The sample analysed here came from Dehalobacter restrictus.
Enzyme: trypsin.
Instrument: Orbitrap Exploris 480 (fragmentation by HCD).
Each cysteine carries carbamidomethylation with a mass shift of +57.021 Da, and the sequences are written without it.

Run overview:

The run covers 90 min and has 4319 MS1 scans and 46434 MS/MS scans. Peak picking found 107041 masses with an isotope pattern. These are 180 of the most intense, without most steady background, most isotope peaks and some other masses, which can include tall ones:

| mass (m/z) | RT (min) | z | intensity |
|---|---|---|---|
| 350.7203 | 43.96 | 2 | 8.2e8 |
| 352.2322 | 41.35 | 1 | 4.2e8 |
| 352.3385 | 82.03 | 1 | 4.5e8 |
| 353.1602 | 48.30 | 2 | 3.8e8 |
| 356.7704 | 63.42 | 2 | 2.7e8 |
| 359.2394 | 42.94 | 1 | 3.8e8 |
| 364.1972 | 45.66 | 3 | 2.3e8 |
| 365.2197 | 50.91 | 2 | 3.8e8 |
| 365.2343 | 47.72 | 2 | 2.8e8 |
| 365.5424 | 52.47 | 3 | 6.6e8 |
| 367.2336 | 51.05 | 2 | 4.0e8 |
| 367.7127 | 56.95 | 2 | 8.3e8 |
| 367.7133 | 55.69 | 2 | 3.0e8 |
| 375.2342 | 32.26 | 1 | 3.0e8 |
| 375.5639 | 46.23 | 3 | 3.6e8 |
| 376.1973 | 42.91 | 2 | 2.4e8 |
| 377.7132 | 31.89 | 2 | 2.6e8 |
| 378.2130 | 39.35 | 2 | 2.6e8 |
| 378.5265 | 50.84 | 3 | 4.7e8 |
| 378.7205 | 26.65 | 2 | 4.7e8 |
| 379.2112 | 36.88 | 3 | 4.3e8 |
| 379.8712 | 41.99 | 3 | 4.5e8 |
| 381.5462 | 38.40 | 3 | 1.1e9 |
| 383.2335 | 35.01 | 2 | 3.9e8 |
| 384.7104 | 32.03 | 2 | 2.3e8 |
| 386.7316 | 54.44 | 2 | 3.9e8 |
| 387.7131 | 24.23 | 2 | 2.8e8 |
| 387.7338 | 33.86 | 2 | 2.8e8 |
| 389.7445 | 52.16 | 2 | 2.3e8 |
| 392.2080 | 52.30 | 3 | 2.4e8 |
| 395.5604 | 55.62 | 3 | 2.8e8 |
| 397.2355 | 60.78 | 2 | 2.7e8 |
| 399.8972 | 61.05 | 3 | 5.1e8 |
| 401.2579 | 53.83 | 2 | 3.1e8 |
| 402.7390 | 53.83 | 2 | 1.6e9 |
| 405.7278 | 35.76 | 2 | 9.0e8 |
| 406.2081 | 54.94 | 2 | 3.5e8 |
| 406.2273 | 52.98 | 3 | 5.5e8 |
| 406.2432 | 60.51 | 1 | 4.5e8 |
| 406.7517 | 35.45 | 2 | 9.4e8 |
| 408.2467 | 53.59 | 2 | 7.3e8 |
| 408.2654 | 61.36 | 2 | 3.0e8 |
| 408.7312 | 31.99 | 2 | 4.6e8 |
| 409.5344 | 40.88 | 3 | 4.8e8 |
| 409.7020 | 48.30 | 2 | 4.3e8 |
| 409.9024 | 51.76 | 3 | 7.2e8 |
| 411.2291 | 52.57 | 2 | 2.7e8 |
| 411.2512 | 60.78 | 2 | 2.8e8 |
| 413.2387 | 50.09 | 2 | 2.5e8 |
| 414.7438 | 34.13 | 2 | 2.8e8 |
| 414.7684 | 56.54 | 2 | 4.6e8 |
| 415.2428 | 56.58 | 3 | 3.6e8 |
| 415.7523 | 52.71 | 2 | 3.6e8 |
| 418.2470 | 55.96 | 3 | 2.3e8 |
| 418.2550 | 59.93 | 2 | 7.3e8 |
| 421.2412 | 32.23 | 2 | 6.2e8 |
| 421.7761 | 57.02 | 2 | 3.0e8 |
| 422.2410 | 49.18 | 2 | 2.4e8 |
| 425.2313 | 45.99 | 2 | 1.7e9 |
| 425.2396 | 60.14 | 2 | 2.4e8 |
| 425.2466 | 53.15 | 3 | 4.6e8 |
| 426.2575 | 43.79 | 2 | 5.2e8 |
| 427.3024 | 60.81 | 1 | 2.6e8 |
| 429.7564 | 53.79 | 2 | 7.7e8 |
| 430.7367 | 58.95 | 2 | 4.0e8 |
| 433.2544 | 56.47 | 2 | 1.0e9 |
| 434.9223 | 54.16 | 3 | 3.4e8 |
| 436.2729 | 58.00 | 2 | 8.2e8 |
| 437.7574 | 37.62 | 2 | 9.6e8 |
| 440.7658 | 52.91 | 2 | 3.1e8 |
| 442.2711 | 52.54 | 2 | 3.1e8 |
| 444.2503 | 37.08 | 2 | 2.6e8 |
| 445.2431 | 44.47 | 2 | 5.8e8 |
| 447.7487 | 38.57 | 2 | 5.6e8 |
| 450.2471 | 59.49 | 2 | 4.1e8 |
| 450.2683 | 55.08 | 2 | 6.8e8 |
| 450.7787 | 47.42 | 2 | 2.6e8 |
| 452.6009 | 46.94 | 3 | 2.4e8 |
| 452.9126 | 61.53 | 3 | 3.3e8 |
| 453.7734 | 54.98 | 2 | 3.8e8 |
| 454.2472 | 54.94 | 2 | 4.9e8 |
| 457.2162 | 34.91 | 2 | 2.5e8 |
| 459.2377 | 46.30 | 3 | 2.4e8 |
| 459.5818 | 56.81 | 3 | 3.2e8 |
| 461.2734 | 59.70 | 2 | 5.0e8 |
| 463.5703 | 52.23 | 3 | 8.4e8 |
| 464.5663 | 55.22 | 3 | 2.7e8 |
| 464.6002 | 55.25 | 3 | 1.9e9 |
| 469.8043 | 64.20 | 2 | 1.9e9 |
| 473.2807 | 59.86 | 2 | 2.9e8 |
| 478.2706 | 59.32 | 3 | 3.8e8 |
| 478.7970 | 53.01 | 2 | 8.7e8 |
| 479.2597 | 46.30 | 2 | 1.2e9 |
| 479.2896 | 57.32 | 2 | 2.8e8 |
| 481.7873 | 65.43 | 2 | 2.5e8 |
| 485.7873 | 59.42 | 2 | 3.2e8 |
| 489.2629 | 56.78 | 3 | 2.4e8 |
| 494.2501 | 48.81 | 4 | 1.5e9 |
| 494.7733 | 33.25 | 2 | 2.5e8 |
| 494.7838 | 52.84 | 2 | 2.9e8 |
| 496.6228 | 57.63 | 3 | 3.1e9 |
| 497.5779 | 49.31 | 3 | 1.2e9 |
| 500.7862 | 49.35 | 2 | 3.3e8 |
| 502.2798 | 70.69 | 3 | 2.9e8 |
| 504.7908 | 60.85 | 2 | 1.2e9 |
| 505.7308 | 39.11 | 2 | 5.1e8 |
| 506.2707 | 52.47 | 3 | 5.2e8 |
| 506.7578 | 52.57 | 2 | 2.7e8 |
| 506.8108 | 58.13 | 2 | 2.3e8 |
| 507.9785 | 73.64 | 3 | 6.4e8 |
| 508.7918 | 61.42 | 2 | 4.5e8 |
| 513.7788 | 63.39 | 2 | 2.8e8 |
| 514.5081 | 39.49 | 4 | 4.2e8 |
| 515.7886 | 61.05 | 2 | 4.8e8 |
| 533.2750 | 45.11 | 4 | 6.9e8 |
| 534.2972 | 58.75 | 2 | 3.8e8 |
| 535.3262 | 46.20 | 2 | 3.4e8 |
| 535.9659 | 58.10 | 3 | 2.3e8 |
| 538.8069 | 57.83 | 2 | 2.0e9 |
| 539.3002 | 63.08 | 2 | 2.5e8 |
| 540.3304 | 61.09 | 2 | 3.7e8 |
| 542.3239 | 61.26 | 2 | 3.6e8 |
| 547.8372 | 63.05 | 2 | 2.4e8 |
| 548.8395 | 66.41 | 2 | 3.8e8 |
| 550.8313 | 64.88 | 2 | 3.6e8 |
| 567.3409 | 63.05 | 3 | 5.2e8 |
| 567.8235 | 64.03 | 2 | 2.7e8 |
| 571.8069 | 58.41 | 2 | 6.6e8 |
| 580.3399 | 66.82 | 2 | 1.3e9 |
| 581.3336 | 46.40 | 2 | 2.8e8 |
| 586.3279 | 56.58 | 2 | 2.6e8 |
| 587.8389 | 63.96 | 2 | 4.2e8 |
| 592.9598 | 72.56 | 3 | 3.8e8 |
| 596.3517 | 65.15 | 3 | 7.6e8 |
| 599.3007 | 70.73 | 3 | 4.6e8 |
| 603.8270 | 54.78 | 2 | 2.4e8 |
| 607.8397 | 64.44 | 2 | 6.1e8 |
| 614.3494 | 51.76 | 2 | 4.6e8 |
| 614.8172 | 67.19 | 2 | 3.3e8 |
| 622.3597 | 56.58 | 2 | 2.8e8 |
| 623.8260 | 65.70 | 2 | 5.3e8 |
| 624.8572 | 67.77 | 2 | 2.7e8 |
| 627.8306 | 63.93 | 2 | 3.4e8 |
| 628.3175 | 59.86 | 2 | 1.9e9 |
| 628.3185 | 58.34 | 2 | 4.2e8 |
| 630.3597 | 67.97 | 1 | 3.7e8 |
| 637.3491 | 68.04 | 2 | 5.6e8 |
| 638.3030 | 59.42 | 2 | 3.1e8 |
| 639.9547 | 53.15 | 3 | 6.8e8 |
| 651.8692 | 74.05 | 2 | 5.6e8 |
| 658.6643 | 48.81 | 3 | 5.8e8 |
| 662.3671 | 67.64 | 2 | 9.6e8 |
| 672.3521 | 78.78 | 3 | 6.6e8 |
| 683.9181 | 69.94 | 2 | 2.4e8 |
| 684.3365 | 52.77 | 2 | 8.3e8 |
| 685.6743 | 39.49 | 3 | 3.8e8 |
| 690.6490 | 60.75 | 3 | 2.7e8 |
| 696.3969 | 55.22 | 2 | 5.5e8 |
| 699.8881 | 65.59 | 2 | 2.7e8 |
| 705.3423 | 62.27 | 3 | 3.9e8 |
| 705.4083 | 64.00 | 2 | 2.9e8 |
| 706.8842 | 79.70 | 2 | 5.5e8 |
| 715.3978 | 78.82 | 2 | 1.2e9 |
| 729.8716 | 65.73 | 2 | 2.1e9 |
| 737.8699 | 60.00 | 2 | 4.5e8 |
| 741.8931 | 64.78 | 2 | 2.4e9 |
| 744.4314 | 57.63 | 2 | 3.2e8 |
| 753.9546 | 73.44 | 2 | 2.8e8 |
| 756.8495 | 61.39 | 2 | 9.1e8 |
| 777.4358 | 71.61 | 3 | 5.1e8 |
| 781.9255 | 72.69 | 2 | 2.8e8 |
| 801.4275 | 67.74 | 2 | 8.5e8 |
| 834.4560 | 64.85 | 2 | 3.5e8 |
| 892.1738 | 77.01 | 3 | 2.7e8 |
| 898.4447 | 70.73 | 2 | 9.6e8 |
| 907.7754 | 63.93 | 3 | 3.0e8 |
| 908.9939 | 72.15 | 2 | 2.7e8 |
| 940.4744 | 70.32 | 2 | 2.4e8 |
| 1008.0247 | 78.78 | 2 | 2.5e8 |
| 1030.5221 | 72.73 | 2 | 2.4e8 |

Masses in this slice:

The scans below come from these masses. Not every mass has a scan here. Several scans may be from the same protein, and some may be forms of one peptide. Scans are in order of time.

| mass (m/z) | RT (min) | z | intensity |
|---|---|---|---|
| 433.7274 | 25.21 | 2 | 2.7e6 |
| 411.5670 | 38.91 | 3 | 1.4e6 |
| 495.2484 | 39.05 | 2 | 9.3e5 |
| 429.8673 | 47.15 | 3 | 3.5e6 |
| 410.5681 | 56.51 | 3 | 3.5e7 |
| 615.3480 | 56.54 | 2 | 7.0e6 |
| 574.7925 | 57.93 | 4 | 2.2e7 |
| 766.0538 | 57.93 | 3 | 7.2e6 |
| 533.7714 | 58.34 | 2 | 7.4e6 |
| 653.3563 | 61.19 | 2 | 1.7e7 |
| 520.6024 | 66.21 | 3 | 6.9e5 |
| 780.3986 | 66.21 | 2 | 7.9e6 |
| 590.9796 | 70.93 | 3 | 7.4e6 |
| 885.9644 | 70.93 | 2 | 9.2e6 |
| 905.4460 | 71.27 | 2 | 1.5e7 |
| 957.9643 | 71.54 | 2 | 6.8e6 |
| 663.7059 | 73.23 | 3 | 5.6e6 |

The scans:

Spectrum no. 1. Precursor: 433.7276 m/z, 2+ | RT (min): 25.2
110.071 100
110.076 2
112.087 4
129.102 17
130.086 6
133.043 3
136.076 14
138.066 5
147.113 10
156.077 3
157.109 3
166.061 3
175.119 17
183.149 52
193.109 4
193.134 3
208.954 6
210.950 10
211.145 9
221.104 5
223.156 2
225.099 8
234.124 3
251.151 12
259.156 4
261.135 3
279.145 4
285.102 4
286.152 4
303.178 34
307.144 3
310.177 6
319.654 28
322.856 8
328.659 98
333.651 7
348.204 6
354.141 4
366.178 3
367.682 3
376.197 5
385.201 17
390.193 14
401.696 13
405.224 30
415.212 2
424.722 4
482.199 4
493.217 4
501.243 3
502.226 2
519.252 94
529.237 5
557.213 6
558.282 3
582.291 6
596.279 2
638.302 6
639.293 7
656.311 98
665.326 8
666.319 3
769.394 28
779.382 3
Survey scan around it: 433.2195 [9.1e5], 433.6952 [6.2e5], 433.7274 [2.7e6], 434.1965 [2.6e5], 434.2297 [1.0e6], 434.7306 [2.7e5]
Peaks accounted for:
- y1, 175.119
- y2, 303.178
- y4, 519.252
- y5, 656.311
- y5++, 328.659
- y6, 769.394
- y6++, 385.201
- b2, 211.145
- b3, 348.204
- y1-H2O, 157.109
- y2-NH3, 286.152
- y4-H2O, 501.243
- y4-NH3, 502.226
- y5-H2O, 638.302
- y5-H2O++, 319.654
- y6-H2O++, 376.197
- b2-H2O, 193.134
- a2, 183.149
- parent-H2O++, 424.722
- internal LH-CO, 223.156
- internal HS, 225.099
- internal LH, 251.151
- internal HSE, 354.141
- internal HSEQ, 482.199
- immonium H, 110.071
- immonium R-NH3, 112.087
Interpretation: PLHSEQR, probability 98%
From: Aminopeptidase (GQ588_09355, A0A857DKB3)

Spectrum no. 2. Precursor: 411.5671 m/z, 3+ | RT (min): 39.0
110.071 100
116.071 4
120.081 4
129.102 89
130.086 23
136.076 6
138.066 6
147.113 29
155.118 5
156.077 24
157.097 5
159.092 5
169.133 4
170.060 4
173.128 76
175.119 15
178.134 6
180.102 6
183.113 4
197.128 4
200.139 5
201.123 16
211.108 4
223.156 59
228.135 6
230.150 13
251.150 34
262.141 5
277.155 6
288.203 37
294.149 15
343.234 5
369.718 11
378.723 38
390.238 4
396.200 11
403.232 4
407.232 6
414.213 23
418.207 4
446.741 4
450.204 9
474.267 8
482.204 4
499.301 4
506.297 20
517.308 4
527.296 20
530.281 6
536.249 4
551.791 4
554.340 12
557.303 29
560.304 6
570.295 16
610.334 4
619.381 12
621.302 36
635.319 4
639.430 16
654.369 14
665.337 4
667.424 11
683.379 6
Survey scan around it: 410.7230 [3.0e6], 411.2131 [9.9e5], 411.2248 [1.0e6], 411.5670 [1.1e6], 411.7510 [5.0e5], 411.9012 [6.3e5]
Peaks accounted for:
- y1, 175.119
- y4, 517.308
- y5, 654.369
- y7++, 446.741
- y9++, 560.304
- b2, 228.135
- y4-H2O, 499.301
- y9-NH3++, 551.791
- b2-NH3, 211.108
- a2, 200.139
- immonium H, 110.071
Interpretation: LNITHHTLQR, probability 85%
From: Aminopeptidase (GQ588_09355, A0A857DKB3)

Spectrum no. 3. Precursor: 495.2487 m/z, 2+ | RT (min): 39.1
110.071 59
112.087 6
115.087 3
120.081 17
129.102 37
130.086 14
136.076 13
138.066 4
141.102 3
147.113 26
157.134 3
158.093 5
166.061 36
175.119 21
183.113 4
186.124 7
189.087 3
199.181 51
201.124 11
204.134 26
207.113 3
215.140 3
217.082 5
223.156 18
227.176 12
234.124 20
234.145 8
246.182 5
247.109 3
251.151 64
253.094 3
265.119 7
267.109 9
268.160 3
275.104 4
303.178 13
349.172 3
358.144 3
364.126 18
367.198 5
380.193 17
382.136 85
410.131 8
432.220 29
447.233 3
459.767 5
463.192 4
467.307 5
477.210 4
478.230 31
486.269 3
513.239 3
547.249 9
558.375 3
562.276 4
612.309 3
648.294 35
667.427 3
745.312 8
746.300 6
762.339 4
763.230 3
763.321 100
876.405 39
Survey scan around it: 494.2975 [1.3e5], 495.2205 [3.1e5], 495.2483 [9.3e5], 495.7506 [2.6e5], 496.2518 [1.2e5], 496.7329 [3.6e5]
Peaks accounted for:
- y1, 175.119
- y3, 303.178
- y4, 432.220
- y5, 547.249
- y6, 648.294
- y7, 763.321
- y8, 876.405
- b2, 227.176
- y1-NH3, 158.093
- y5-H2O++, 265.119
- y7-H2O, 745.312
- y7-NH3, 746.300
- a2, 199.181
- immonium R-NH3, 112.087
Interpretation: ILDTDEGAR, probability 99%
From: Aminopeptidase (GQ588_09355, A0A857DKB3)

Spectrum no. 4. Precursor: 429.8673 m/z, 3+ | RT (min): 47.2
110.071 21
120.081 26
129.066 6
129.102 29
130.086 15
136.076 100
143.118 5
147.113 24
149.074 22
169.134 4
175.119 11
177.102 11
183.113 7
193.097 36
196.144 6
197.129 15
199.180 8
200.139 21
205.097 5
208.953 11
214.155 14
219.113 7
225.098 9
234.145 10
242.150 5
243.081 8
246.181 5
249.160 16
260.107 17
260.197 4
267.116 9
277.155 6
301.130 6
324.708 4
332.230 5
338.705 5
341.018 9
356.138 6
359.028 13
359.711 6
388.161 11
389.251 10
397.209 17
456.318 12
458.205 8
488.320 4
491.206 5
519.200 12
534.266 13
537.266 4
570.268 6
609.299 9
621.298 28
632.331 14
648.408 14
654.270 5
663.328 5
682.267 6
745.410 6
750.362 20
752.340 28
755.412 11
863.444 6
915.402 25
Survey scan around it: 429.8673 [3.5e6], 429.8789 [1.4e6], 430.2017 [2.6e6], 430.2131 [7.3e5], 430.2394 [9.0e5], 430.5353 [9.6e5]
Peaks accounted for:
- y1, 147.113
- y2, 234.145
- y3, 397.209
- y4, 534.266
- y5, 621.298
- y6, 752.340
- y7, 915.402
- y7++, 458.205
- b2, 260.107
- y1-H2O, 129.102
- y1-NH3, 130.086
- y9-NH3++, 570.268
- b2-NH3, 243.081
- internal MSH, 356.138
- internal SHY, 388.161
- internal YMSH, 519.200
- immonium H, 110.071
- immonium Y, 136.076
Interpretation: MQIYMSHYSK, probability 99%
From: Aminopeptidase (GQ588_09355, A0A857DKB3)

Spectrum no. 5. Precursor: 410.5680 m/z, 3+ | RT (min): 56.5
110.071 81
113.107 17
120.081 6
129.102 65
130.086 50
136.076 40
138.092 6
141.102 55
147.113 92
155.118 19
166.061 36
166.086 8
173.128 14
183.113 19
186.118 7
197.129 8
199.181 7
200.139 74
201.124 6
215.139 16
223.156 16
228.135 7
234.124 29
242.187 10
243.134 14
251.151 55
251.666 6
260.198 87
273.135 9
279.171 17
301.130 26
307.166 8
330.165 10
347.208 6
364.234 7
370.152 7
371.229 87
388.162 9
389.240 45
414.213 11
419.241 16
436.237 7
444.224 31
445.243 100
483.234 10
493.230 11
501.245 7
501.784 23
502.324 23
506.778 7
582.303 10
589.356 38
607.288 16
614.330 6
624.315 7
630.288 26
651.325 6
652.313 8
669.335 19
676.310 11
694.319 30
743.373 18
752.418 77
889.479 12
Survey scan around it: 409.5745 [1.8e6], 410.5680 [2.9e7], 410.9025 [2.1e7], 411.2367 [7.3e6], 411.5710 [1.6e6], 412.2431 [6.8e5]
Peaks accounted for:
- y1, 147.113
- y2, 260.198
- y3, 389.240
- y4, 502.324
- y4++, 251.666
- y5, 589.356
- y6, 752.418
- y7, 889.479
- y7++, 445.243
- y8++, 501.784
- b2, 228.135
- y1-H2O, 129.102
- y1-NH3, 130.086
- y2-H2O, 242.187
- y3-H2O, 371.229
- y3-H2O++, 186.118
- y7-H2O++, 436.237
- b5-NH3, 624.315
- a2, 200.139
- internal SI-CO, 173.128
- internal SI-H2O, 183.113
- internal SI, 201.124
- internal IE-CO, 215.139
- internal IH-CO, 223.156
- internal IE, 243.134
- internal IH, 251.151
- internal HY-CO, 273.135
- internal HY, 301.130
- internal SIE, 330.165
- internal LIH, 364.234
- internal HYS-H2O, 370.152
- internal HYS, 388.162
- internal IHY, 414.213
- internal YSIE, 493.230
- internal IHYS, 501.245
- immonium H, 110.071
- immonium Y, 136.076
Interpretation: NLIHYSIELK, probability 99%
From: Aminopeptidase (GQ588_09355, A0A857DKB3)

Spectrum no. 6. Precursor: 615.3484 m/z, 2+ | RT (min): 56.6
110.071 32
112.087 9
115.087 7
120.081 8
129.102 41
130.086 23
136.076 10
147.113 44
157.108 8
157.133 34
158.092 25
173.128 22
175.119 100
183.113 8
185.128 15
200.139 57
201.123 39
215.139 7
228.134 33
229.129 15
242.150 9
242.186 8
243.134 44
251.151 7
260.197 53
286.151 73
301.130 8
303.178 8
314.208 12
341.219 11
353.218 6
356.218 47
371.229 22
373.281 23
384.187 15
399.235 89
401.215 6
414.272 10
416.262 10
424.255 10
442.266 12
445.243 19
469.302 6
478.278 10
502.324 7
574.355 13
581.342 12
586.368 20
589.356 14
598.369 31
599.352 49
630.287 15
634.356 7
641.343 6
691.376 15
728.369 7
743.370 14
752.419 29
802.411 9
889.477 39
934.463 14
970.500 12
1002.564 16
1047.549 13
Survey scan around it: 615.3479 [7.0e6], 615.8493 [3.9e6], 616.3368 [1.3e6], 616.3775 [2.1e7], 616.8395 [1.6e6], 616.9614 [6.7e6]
The same neutral mass as scan 5, at another charge and at about the same time. The peaks in common include scan 5's b2, y1, y2, y4, y5, y6, y7 and y7++.
Peaks accounted for:
- y1, 147.113
- y2, 260.197
- y4, 502.324
- y5, 589.356
- y6, 752.419
- y7, 889.477
- y7++, 445.243
- y8, 1002.564
- b2, 228.134
- b3, 341.219
- b4, 478.278
- b5, 641.343
- b6, 728.369
- b8, 970.500
- y1-H2O, 129.102
- y1-NH3, 130.086
- y2-H2O, 242.186
- y3-H2O, 371.229
- a2, 200.139
- internal IEL, 356.218
- immonium H, 110.071
- immonium Y, 136.076
Interpretation: NLIHYSIELK, probability 99%
From: Aminopeptidase (GQ588_09355, A0A857DKB3)
Likely interfering peptide: AILDQGPLNYK [z=2] - b2 185.128, y5 634.356, y6 691.376, y8 934.463, y9 1047.549

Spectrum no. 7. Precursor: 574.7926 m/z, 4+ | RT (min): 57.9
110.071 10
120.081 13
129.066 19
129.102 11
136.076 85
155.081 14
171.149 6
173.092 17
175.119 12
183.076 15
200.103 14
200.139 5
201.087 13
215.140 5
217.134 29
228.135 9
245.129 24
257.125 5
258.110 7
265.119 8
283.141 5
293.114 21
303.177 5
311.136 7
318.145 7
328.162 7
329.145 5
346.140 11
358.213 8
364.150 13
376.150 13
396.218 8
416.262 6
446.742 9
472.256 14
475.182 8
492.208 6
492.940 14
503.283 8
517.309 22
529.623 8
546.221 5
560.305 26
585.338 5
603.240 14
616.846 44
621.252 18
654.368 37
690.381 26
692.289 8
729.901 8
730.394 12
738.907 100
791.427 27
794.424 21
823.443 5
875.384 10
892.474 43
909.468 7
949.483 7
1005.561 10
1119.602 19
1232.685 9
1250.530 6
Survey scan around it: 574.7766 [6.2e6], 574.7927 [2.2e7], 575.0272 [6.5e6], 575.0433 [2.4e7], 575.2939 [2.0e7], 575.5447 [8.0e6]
Relative to scan 2, this peptide measures about 1063.46 Da heavier. Shared peaks include that scan's y1, y4, y5, y7++ and y9++.
Peaks accounted for:
- y1, 175.119
- y2, 303.177
- y3, 416.262
- y4, 517.309
- y5, 654.368
- y6, 791.427
- y6++, 396.218
- y7, 892.474
- y7++, 446.742
- y8, 1005.561
- y8++, 503.283
- y9, 1119.602
- y9++, 560.305
- y10, 1232.685
- y10++, 616.846
- y11++, 690.381
- y12++, 738.907
- y12+++, 492.940
- b2, 201.087
- b3, 364.150
- b6, 621.252
- b7, 692.289
- y12-H2O++, 729.901
- y12-NH3++, 730.394
- y13-NH3++, 794.424
- b2-H2O, 183.076
- b3-H2O, 346.140
- b4-H2O, 475.182
- b5-H2O, 546.221
- b6-H2O, 603.240
- a2, 173.092
- internal AG, 129.066
- internal AQ, 200.103
- internal LN-CO, 200.139
- internal IT, 215.140
- internal PF-CO, 217.134
- internal LN, 228.135
- internal PF, 245.129
- internal GAQ, 257.125
- internal EAG, 258.110
- internal YE-CO, 265.119
- internal YE, 293.114
- internal AGAQ, 328.162
- internal EAGA, 329.145
- internal PFL, 358.213
- internal PFLN, 472.256
- internal PFLNI, 585.338
- immonium H, 110.071
- immonium F, 120.081
- immonium Y, 136.076
Interpretation: EAYEAGAQPFLNITHHTLQR, probability 99%
From: Aminopeptidase (GQ588_09355, A0A857DKB3)

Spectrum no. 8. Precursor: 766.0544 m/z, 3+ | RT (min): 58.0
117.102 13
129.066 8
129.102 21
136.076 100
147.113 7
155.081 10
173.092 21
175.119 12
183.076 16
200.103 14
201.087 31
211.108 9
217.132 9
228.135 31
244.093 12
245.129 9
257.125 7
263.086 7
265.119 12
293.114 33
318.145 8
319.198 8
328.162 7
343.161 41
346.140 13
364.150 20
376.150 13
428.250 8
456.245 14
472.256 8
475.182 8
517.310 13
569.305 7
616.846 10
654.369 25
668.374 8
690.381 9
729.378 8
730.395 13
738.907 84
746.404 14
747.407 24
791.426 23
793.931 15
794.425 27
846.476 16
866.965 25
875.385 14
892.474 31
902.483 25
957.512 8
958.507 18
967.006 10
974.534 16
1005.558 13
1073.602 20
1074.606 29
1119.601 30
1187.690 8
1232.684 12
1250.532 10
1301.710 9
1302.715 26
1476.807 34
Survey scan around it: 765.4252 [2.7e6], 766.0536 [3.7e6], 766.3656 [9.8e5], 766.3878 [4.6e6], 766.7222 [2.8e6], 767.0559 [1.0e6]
The same neutral mass as scan 7, at another charge and at about the same time. Recurring here: scan 7's y6, y7, y8, y9, y10, y10++, y11++ and y12++.
Peaks accounted for:
- y1, 175.119
- y4, 517.310
- y5, 654.369
- y6, 791.426
- y7, 892.474
- y8, 1005.558
- y9, 1119.601
- y10, 1232.684
- y10++, 616.846
- y11++, 690.381
- y12, 1476.807
- y12++, 738.907
- y15++, 866.965
- y16++, 902.483
- y17++, 967.006
- b2, 201.087
- b3, 364.150
- y12-NH3++, 730.395
- y13-H2O++, 793.931
- y13-NH3++, 794.425
- b2-H2O, 183.076
- b3-H2O, 346.140
- b4-H2O, 475.182
- a2, 173.092
- internal AG, 129.066
- internal AQ, 200.103
- internal PF-CO, 217.132
- internal LN, 228.135
- internal PF, 245.129
- internal GAQ, 257.125
- internal YE-CO, 265.119
- internal YE, 293.114
- internal AGAQ, 328.162
- internal PFLN, 472.256
- immonium Y, 136.076
Interpretation: EAYEAGAQPFLNITHHTLQR, probability 99%
From: Aminopeptidase (GQ588_09355, A0A857DKB3)

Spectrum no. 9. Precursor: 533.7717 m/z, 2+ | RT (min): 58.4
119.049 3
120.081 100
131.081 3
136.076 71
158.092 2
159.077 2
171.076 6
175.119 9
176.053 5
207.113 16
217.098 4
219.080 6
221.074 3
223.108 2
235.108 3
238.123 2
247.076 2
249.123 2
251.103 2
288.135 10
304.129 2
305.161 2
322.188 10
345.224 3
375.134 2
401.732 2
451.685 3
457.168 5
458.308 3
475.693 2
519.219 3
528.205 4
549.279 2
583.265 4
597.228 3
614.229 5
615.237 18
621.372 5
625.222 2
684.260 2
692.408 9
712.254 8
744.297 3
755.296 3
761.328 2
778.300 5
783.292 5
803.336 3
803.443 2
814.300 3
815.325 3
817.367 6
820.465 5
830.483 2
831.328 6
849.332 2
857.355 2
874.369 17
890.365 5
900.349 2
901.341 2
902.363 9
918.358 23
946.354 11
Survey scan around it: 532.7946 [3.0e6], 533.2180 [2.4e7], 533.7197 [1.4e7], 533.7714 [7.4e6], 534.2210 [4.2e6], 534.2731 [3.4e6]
Peaks accounted for:
- y1, 175.119
- y3, 345.224
- y4, 458.308
- y5, 621.372
- y6, 692.408
- y7, 820.465
- b2, 247.076
- b3, 375.134
- y1-NH3, 158.092
- y7-NH3, 803.443
- b7-H2O, 761.328
- a2, 219.080
- immonium Y, 136.076
Interpretation: DMQAYIGIR, probability 99%
From: Aminopeptidase (GQ588_09355, A0A857DKB3)

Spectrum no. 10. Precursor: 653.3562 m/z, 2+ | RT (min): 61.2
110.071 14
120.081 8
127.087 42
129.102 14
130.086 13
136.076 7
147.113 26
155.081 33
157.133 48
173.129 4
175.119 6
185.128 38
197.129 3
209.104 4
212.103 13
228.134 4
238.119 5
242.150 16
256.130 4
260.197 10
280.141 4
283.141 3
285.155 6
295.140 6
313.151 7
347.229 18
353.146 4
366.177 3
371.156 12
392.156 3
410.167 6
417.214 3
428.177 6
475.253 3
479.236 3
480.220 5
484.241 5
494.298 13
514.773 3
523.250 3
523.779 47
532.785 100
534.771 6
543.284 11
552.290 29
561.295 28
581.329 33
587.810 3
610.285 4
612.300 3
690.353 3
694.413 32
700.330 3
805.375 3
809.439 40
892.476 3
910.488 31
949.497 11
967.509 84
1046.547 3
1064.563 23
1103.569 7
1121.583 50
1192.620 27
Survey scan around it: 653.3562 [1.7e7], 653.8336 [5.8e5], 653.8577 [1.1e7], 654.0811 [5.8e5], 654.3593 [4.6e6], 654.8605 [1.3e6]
Peaks accounted for:
- y1, 147.113
- y2, 260.197
- y3, 347.229
- y4, 494.298
- y5, 581.329
- y6, 694.413
- y7, 809.439
- y8, 910.488
- y9, 967.509
- y10, 1064.563
- y10++, 532.785
- y11, 1121.583
- y11++, 561.295
- y12, 1192.620
- b2, 185.128
- b3, 242.150
- b7, 612.300
- y1-H2O, 129.102
- y1-NH3, 130.086
- y8-H2O, 892.476
- y9-H2O, 949.497
- y9-H2O++, 475.253
- y10-H2O, 1046.547
- y10-H2O++, 523.779
- y11-H2O, 1103.569
- y11-H2O++, 552.290
- y12-H2O++, 587.810
- a2, 157.133
- internal GP-CO, 127.087
- internal GP, 155.081
- internal GPG, 212.103
- internal PGT-H2O, 238.119
- internal PGT, 256.130
- internal AGPG, 283.141
- internal GPGT, 313.151
- internal PGTD, 371.156
- internal PGTDL, 484.241
- immonium F, 120.081
Interpretation: IAGPGTDLSFSIK, probability 99%
From: Aminopeptidase (GQ588_09355, A0A857DKB3)

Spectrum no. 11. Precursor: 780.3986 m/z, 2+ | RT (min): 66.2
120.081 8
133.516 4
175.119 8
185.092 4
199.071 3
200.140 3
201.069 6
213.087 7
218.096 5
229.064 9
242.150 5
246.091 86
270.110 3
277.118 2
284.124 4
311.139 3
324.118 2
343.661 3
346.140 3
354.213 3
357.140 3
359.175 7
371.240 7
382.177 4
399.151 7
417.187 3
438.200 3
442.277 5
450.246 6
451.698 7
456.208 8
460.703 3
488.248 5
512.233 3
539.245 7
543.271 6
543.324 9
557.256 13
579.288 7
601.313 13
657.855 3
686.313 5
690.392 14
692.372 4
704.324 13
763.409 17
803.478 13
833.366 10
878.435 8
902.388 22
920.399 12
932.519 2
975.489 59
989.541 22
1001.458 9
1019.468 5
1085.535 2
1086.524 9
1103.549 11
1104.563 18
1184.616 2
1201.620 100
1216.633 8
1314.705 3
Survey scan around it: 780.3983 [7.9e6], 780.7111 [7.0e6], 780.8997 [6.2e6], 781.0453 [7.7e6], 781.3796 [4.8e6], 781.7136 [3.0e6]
Peaks accounted for:
- y1, 175.119
- y3, 371.240
- y4, 442.277
- y5, 543.324
- y6, 690.392
- y7, 803.478
- y8, 932.519
- y9, 989.541
- y10, 1104.563
- y11, 1201.620
- y11++, 601.313
- y12, 1314.705
- y12++, 657.855
- b2, 246.091
- b3, 359.175
- y3-NH3, 354.213
- b2-NH3, 229.064
- a2, 218.096
- internal PD-CO, 185.092
- internal PD, 213.087
- internal PDG, 270.110
- internal PDGE, 399.151
- internal PDGEL, 512.233
- immonium F, 120.081
Interpretation: MNIPDGELFTAPVR, probability 99%
From: Aminopeptidase (GQ588_09355, A0A857DKB3)

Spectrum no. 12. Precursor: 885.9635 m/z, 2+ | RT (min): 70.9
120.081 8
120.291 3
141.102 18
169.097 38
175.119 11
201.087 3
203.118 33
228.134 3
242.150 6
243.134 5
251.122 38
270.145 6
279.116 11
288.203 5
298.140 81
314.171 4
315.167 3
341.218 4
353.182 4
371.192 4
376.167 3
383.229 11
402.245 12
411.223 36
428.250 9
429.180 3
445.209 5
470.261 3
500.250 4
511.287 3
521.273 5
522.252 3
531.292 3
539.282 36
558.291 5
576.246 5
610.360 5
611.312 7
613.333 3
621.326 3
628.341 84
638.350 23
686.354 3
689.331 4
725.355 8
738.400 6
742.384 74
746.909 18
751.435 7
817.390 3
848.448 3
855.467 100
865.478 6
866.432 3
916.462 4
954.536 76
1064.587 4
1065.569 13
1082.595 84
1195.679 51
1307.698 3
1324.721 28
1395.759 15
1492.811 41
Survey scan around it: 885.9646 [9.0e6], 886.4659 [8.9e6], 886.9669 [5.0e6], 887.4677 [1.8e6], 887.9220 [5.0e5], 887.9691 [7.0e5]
Peaks accounted for:
- y1, 175.119
- y2, 288.203
- y3, 402.245
- y4, 531.292
- y5, 628.341
- y6, 742.384
- y7, 855.467
- y8, 954.536
- y9, 1082.595
- y10, 1195.679
- y11, 1324.721
- y12, 1395.759
- y13, 1492.811
- y13++, 746.909
- b2, 279.116
- b3, 376.167
- b5, 576.246
- b6, 689.331
- b7, 817.390
- b8, 916.462
- y5-NH3, 611.312
- y6-NH3, 725.355
- y9-H2O, 1064.587
- y9-NH3, 1065.569
- y11-NH3, 1307.698
- y13-NH3++, 738.400
- a2, 251.122
- internal PA-CO, 141.102
- internal PA, 169.097
- internal AE, 201.087
- internal QV, 228.134
- internal LQ, 242.150
- internal EL, 243.134
- internal PAE, 298.140
- internal AEL, 314.171
- internal LQV, 341.218
- internal ELQ-H2O, 353.182
- internal ELQ, 371.192
- internal PAEL, 411.223
- internal MPAE, 429.180
- internal ELQV, 470.261
- internal PAELQ, 539.282
- internal PAELQV, 638.350
- immonium F, 120.081
Interpretation: FMPAELQVLNPENLR, probability 99%
From: Aminopeptidase (GQ588_09355, A0A857DKB3)

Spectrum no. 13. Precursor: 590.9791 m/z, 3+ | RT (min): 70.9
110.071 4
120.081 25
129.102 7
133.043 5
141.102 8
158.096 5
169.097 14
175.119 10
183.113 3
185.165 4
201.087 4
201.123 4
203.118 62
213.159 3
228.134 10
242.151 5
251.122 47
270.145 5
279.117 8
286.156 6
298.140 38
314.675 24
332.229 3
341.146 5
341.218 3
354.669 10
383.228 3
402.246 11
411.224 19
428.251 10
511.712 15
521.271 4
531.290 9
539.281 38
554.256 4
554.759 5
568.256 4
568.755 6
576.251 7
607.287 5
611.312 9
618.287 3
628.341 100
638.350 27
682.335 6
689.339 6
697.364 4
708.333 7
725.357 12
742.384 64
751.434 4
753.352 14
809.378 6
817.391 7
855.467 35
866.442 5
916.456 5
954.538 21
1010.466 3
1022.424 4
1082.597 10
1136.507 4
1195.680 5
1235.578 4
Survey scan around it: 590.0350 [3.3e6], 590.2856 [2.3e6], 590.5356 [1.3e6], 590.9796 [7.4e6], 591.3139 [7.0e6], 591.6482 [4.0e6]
Same neutral mass as scan 12, at another charge and at about the same time. The peaks in common include that scan's y3, y4, y5, y6, y7, y8, y9 and y10.
Peaks accounted for:
- y1, 175.119
- y3, 402.246
- y4, 531.290
- y5, 628.341
- y5++, 314.675
- y6, 742.384
- y7, 855.467
- y8, 954.538
- y9, 1082.597
- y10, 1195.680
- b2, 279.117
- b5, 576.251
- b6, 689.339
- b7, 817.391
- b8, 916.456
- y5-NH3, 611.312
- y6-NH3, 725.357
- a2, 251.122
- internal PA-CO, 141.102
- internal PA, 169.097
- internal VL-CO, 185.165
- internal AE, 201.087
- internal VL, 213.159
- internal QV, 228.134
- internal LQ, 242.151
- internal PAE, 298.140
- internal NPE, 341.146
- internal LQV, 341.218
- internal PAEL, 411.224
- internal PAELQ, 539.281
- internal PAELQV, 638.350
- immonium F, 120.081
Interpretation: FMPAELQVLNPENLR, probability 99%
From: Aminopeptidase (GQ588_09355, A0A857DKB3)
Likely interfering peptide: CPFFHFADIVLAETTCDGKK [z=4] - y3 332.229, y5 607.287, y6 708.333, y7 809.378, b8 1022.424

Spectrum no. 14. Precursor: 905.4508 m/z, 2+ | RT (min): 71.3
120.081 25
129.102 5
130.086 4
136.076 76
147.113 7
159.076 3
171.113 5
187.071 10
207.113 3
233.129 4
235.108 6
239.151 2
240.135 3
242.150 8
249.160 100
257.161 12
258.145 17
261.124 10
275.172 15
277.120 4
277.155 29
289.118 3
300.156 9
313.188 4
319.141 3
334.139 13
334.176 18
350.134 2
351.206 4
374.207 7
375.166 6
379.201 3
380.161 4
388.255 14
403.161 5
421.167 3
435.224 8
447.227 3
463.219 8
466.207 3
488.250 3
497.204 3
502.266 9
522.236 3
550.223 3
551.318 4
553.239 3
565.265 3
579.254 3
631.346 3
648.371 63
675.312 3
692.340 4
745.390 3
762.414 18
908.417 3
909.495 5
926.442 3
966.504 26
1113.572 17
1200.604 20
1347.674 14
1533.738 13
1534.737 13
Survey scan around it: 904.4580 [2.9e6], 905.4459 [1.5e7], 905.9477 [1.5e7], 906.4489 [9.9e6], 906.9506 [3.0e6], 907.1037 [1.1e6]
Peaks accounted for:
- y1, 147.113
- y2, 275.172
- y3, 388.255
- y4, 551.318
- y5, 648.371
- y6, 762.414
- y8, 966.504
- y9, 1113.572
- y10, 1200.604
- y11, 1347.674
- y13, 1533.738
- b2, 277.155
- b3, 334.176
- b4, 463.219
- y1-H2O, 129.102
- y1-NH3, 130.086
- y2-H2O, 257.161
- y2-NH3, 258.145
- y5-NH3, 631.346
- y6-NH3, 745.390
- a2, 249.160
- a4, 435.224
- internal GE-CO, 159.076
- internal IG, 171.113
- internal GE, 187.071
- internal FS-CO, 207.113
- internal PY-CO, 233.129
- internal FS, 235.108
- internal IQ, 242.150
- internal PY, 261.124
- internal EF, 277.120
- internal IGE, 300.156
- internal GFN, 319.141
- internal GEF, 334.139
- internal PYI, 374.207
- internal NPY, 375.166
- internal FGFN, 466.207
- internal NPYI, 488.250
- internal PYIQ, 502.266
- internal FNPY, 522.236
- immonium F, 120.081
- immonium Y, 136.076
- y13 isotope, 1534.737
Interpretation: YIGEFSFGFNPYIQK, probability 99%
From: Aminopeptidase (GQ588_09355, A0A857DKB3)

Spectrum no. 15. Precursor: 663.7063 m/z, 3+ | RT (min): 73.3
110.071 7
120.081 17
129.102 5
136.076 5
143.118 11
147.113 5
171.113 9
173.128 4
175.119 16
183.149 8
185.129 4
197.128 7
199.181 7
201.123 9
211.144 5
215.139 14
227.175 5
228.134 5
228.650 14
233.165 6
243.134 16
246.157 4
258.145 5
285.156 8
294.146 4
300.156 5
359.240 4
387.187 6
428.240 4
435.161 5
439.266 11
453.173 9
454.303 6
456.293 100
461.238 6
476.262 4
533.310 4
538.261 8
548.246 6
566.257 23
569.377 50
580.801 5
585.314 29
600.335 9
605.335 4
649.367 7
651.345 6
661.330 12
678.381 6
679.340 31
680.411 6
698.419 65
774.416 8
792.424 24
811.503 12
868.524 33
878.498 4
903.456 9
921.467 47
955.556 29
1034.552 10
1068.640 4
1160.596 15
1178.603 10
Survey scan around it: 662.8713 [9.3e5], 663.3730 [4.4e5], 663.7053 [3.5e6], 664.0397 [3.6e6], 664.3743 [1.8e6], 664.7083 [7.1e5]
Peaks accounted for:
- y1, 175.119
- y2, 246.157
- y3, 359.240
- y4, 456.293
- y4++, 228.650
- y5, 569.377
- y6, 698.419
- y7, 811.503
- y8, 868.524
- y9, 955.556
- y10, 1068.640
- b4, 453.173
- b5, 566.257
- b6, 679.340
- b7, 792.424
- b8, 921.467
- b8++, 461.238
- b9, 1034.552
- b11, 1178.603
- y4-NH3, 439.266
- y6-H2O, 680.411
- b4-H2O, 435.161
- b5-H2O, 548.246
- b6-H2O, 661.330
- b7-H2O, 774.416
- b8-H2O, 903.456
- b11-H2O, 1160.596
- b11-H2O++, 580.801
- a5, 538.261
- a6, 651.345
- internal GL-CO, 143.118
- internal GL, 171.113
- internal LS-CO, 173.128
- internal IP-CO, 183.149
- internal LA, 185.129
- internal IL-CO, 199.181
- internal LS, 201.123
- internal IP, 211.144
- internal IE-CO, 215.139
- internal IL, 227.175
- internal IE, 243.134
- internal LSG, 258.145
- internal GLE, 300.156
- internal ELSG, 387.187
- immonium H, 110.071
Interpretation: EGEHILIELSGLEIPLAR, probability 99%
From: Aminopeptidase (GQ588_09355, A0A857DKB3)

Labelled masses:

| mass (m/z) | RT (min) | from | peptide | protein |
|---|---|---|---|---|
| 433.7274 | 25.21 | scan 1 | PLHSEQR | Aminopeptidase (A0A857DKB3) |
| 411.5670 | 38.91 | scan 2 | LNITHHTLQR | Aminopeptidase (A0A857DKB3) |
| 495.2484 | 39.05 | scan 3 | ILDTDEGAR | Aminopeptidase (A0A857DKB3) |
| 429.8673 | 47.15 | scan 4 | MQIYMSHYSK | Aminopeptidase (A0A857DKB3) |
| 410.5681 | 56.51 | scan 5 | NLIHYSIELK | Aminopeptidase (A0A857DKB3) |
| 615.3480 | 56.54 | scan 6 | NLIHYSIELK | Aminopeptidase (A0A857DKB3) |
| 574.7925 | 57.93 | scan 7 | EAYEAGAQPFLNITHHTLQR | Aminopeptidase (A0A857DKB3) |
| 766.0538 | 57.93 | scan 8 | EAYEAGAQPFLNITHHTLQR | Aminopeptidase (A0A857DKB3) |
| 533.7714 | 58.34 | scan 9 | DMQAYIGIR | Aminopeptidase (A0A857DKB3) |
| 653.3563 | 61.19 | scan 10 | IAGPGTDLSFSIK | Aminopeptidase (A0A857DKB3) |
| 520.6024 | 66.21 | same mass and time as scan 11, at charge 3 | MNIPDGELFTAPVR | Aminopeptidase (A0A857DKB3) |
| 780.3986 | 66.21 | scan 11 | MNIPDGELFTAPVR | Aminopeptidase (A0A857DKB3) |
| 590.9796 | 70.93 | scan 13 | FMPAELQVLNPENLR | Aminopeptidase (A0A857DKB3) |
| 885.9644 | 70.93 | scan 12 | FMPAELQVLNPENLR | Aminopeptidase (A0A857DKB3) |
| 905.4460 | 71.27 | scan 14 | YIGEFSFGFNPYIQK | Aminopeptidase (A0A857DKB3) |
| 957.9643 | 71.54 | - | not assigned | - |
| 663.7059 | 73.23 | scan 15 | EGEHILIELSGLEIPLAR | Aminopeptidase (A0A857DKB3) |

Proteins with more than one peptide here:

- Scans 1, 2, 3, 4, 5, 6, 7, 8, 9, 10, 11, 12, 13, 14 and 15: 12 peptides of Aminopeptidase (GQ588_09355, A0A857DKB3). These scans cover residues 12-39, 44-63, 87-95, 111-127, 188-200, 211-224, 270-293 and 357-371 of its 371 residues.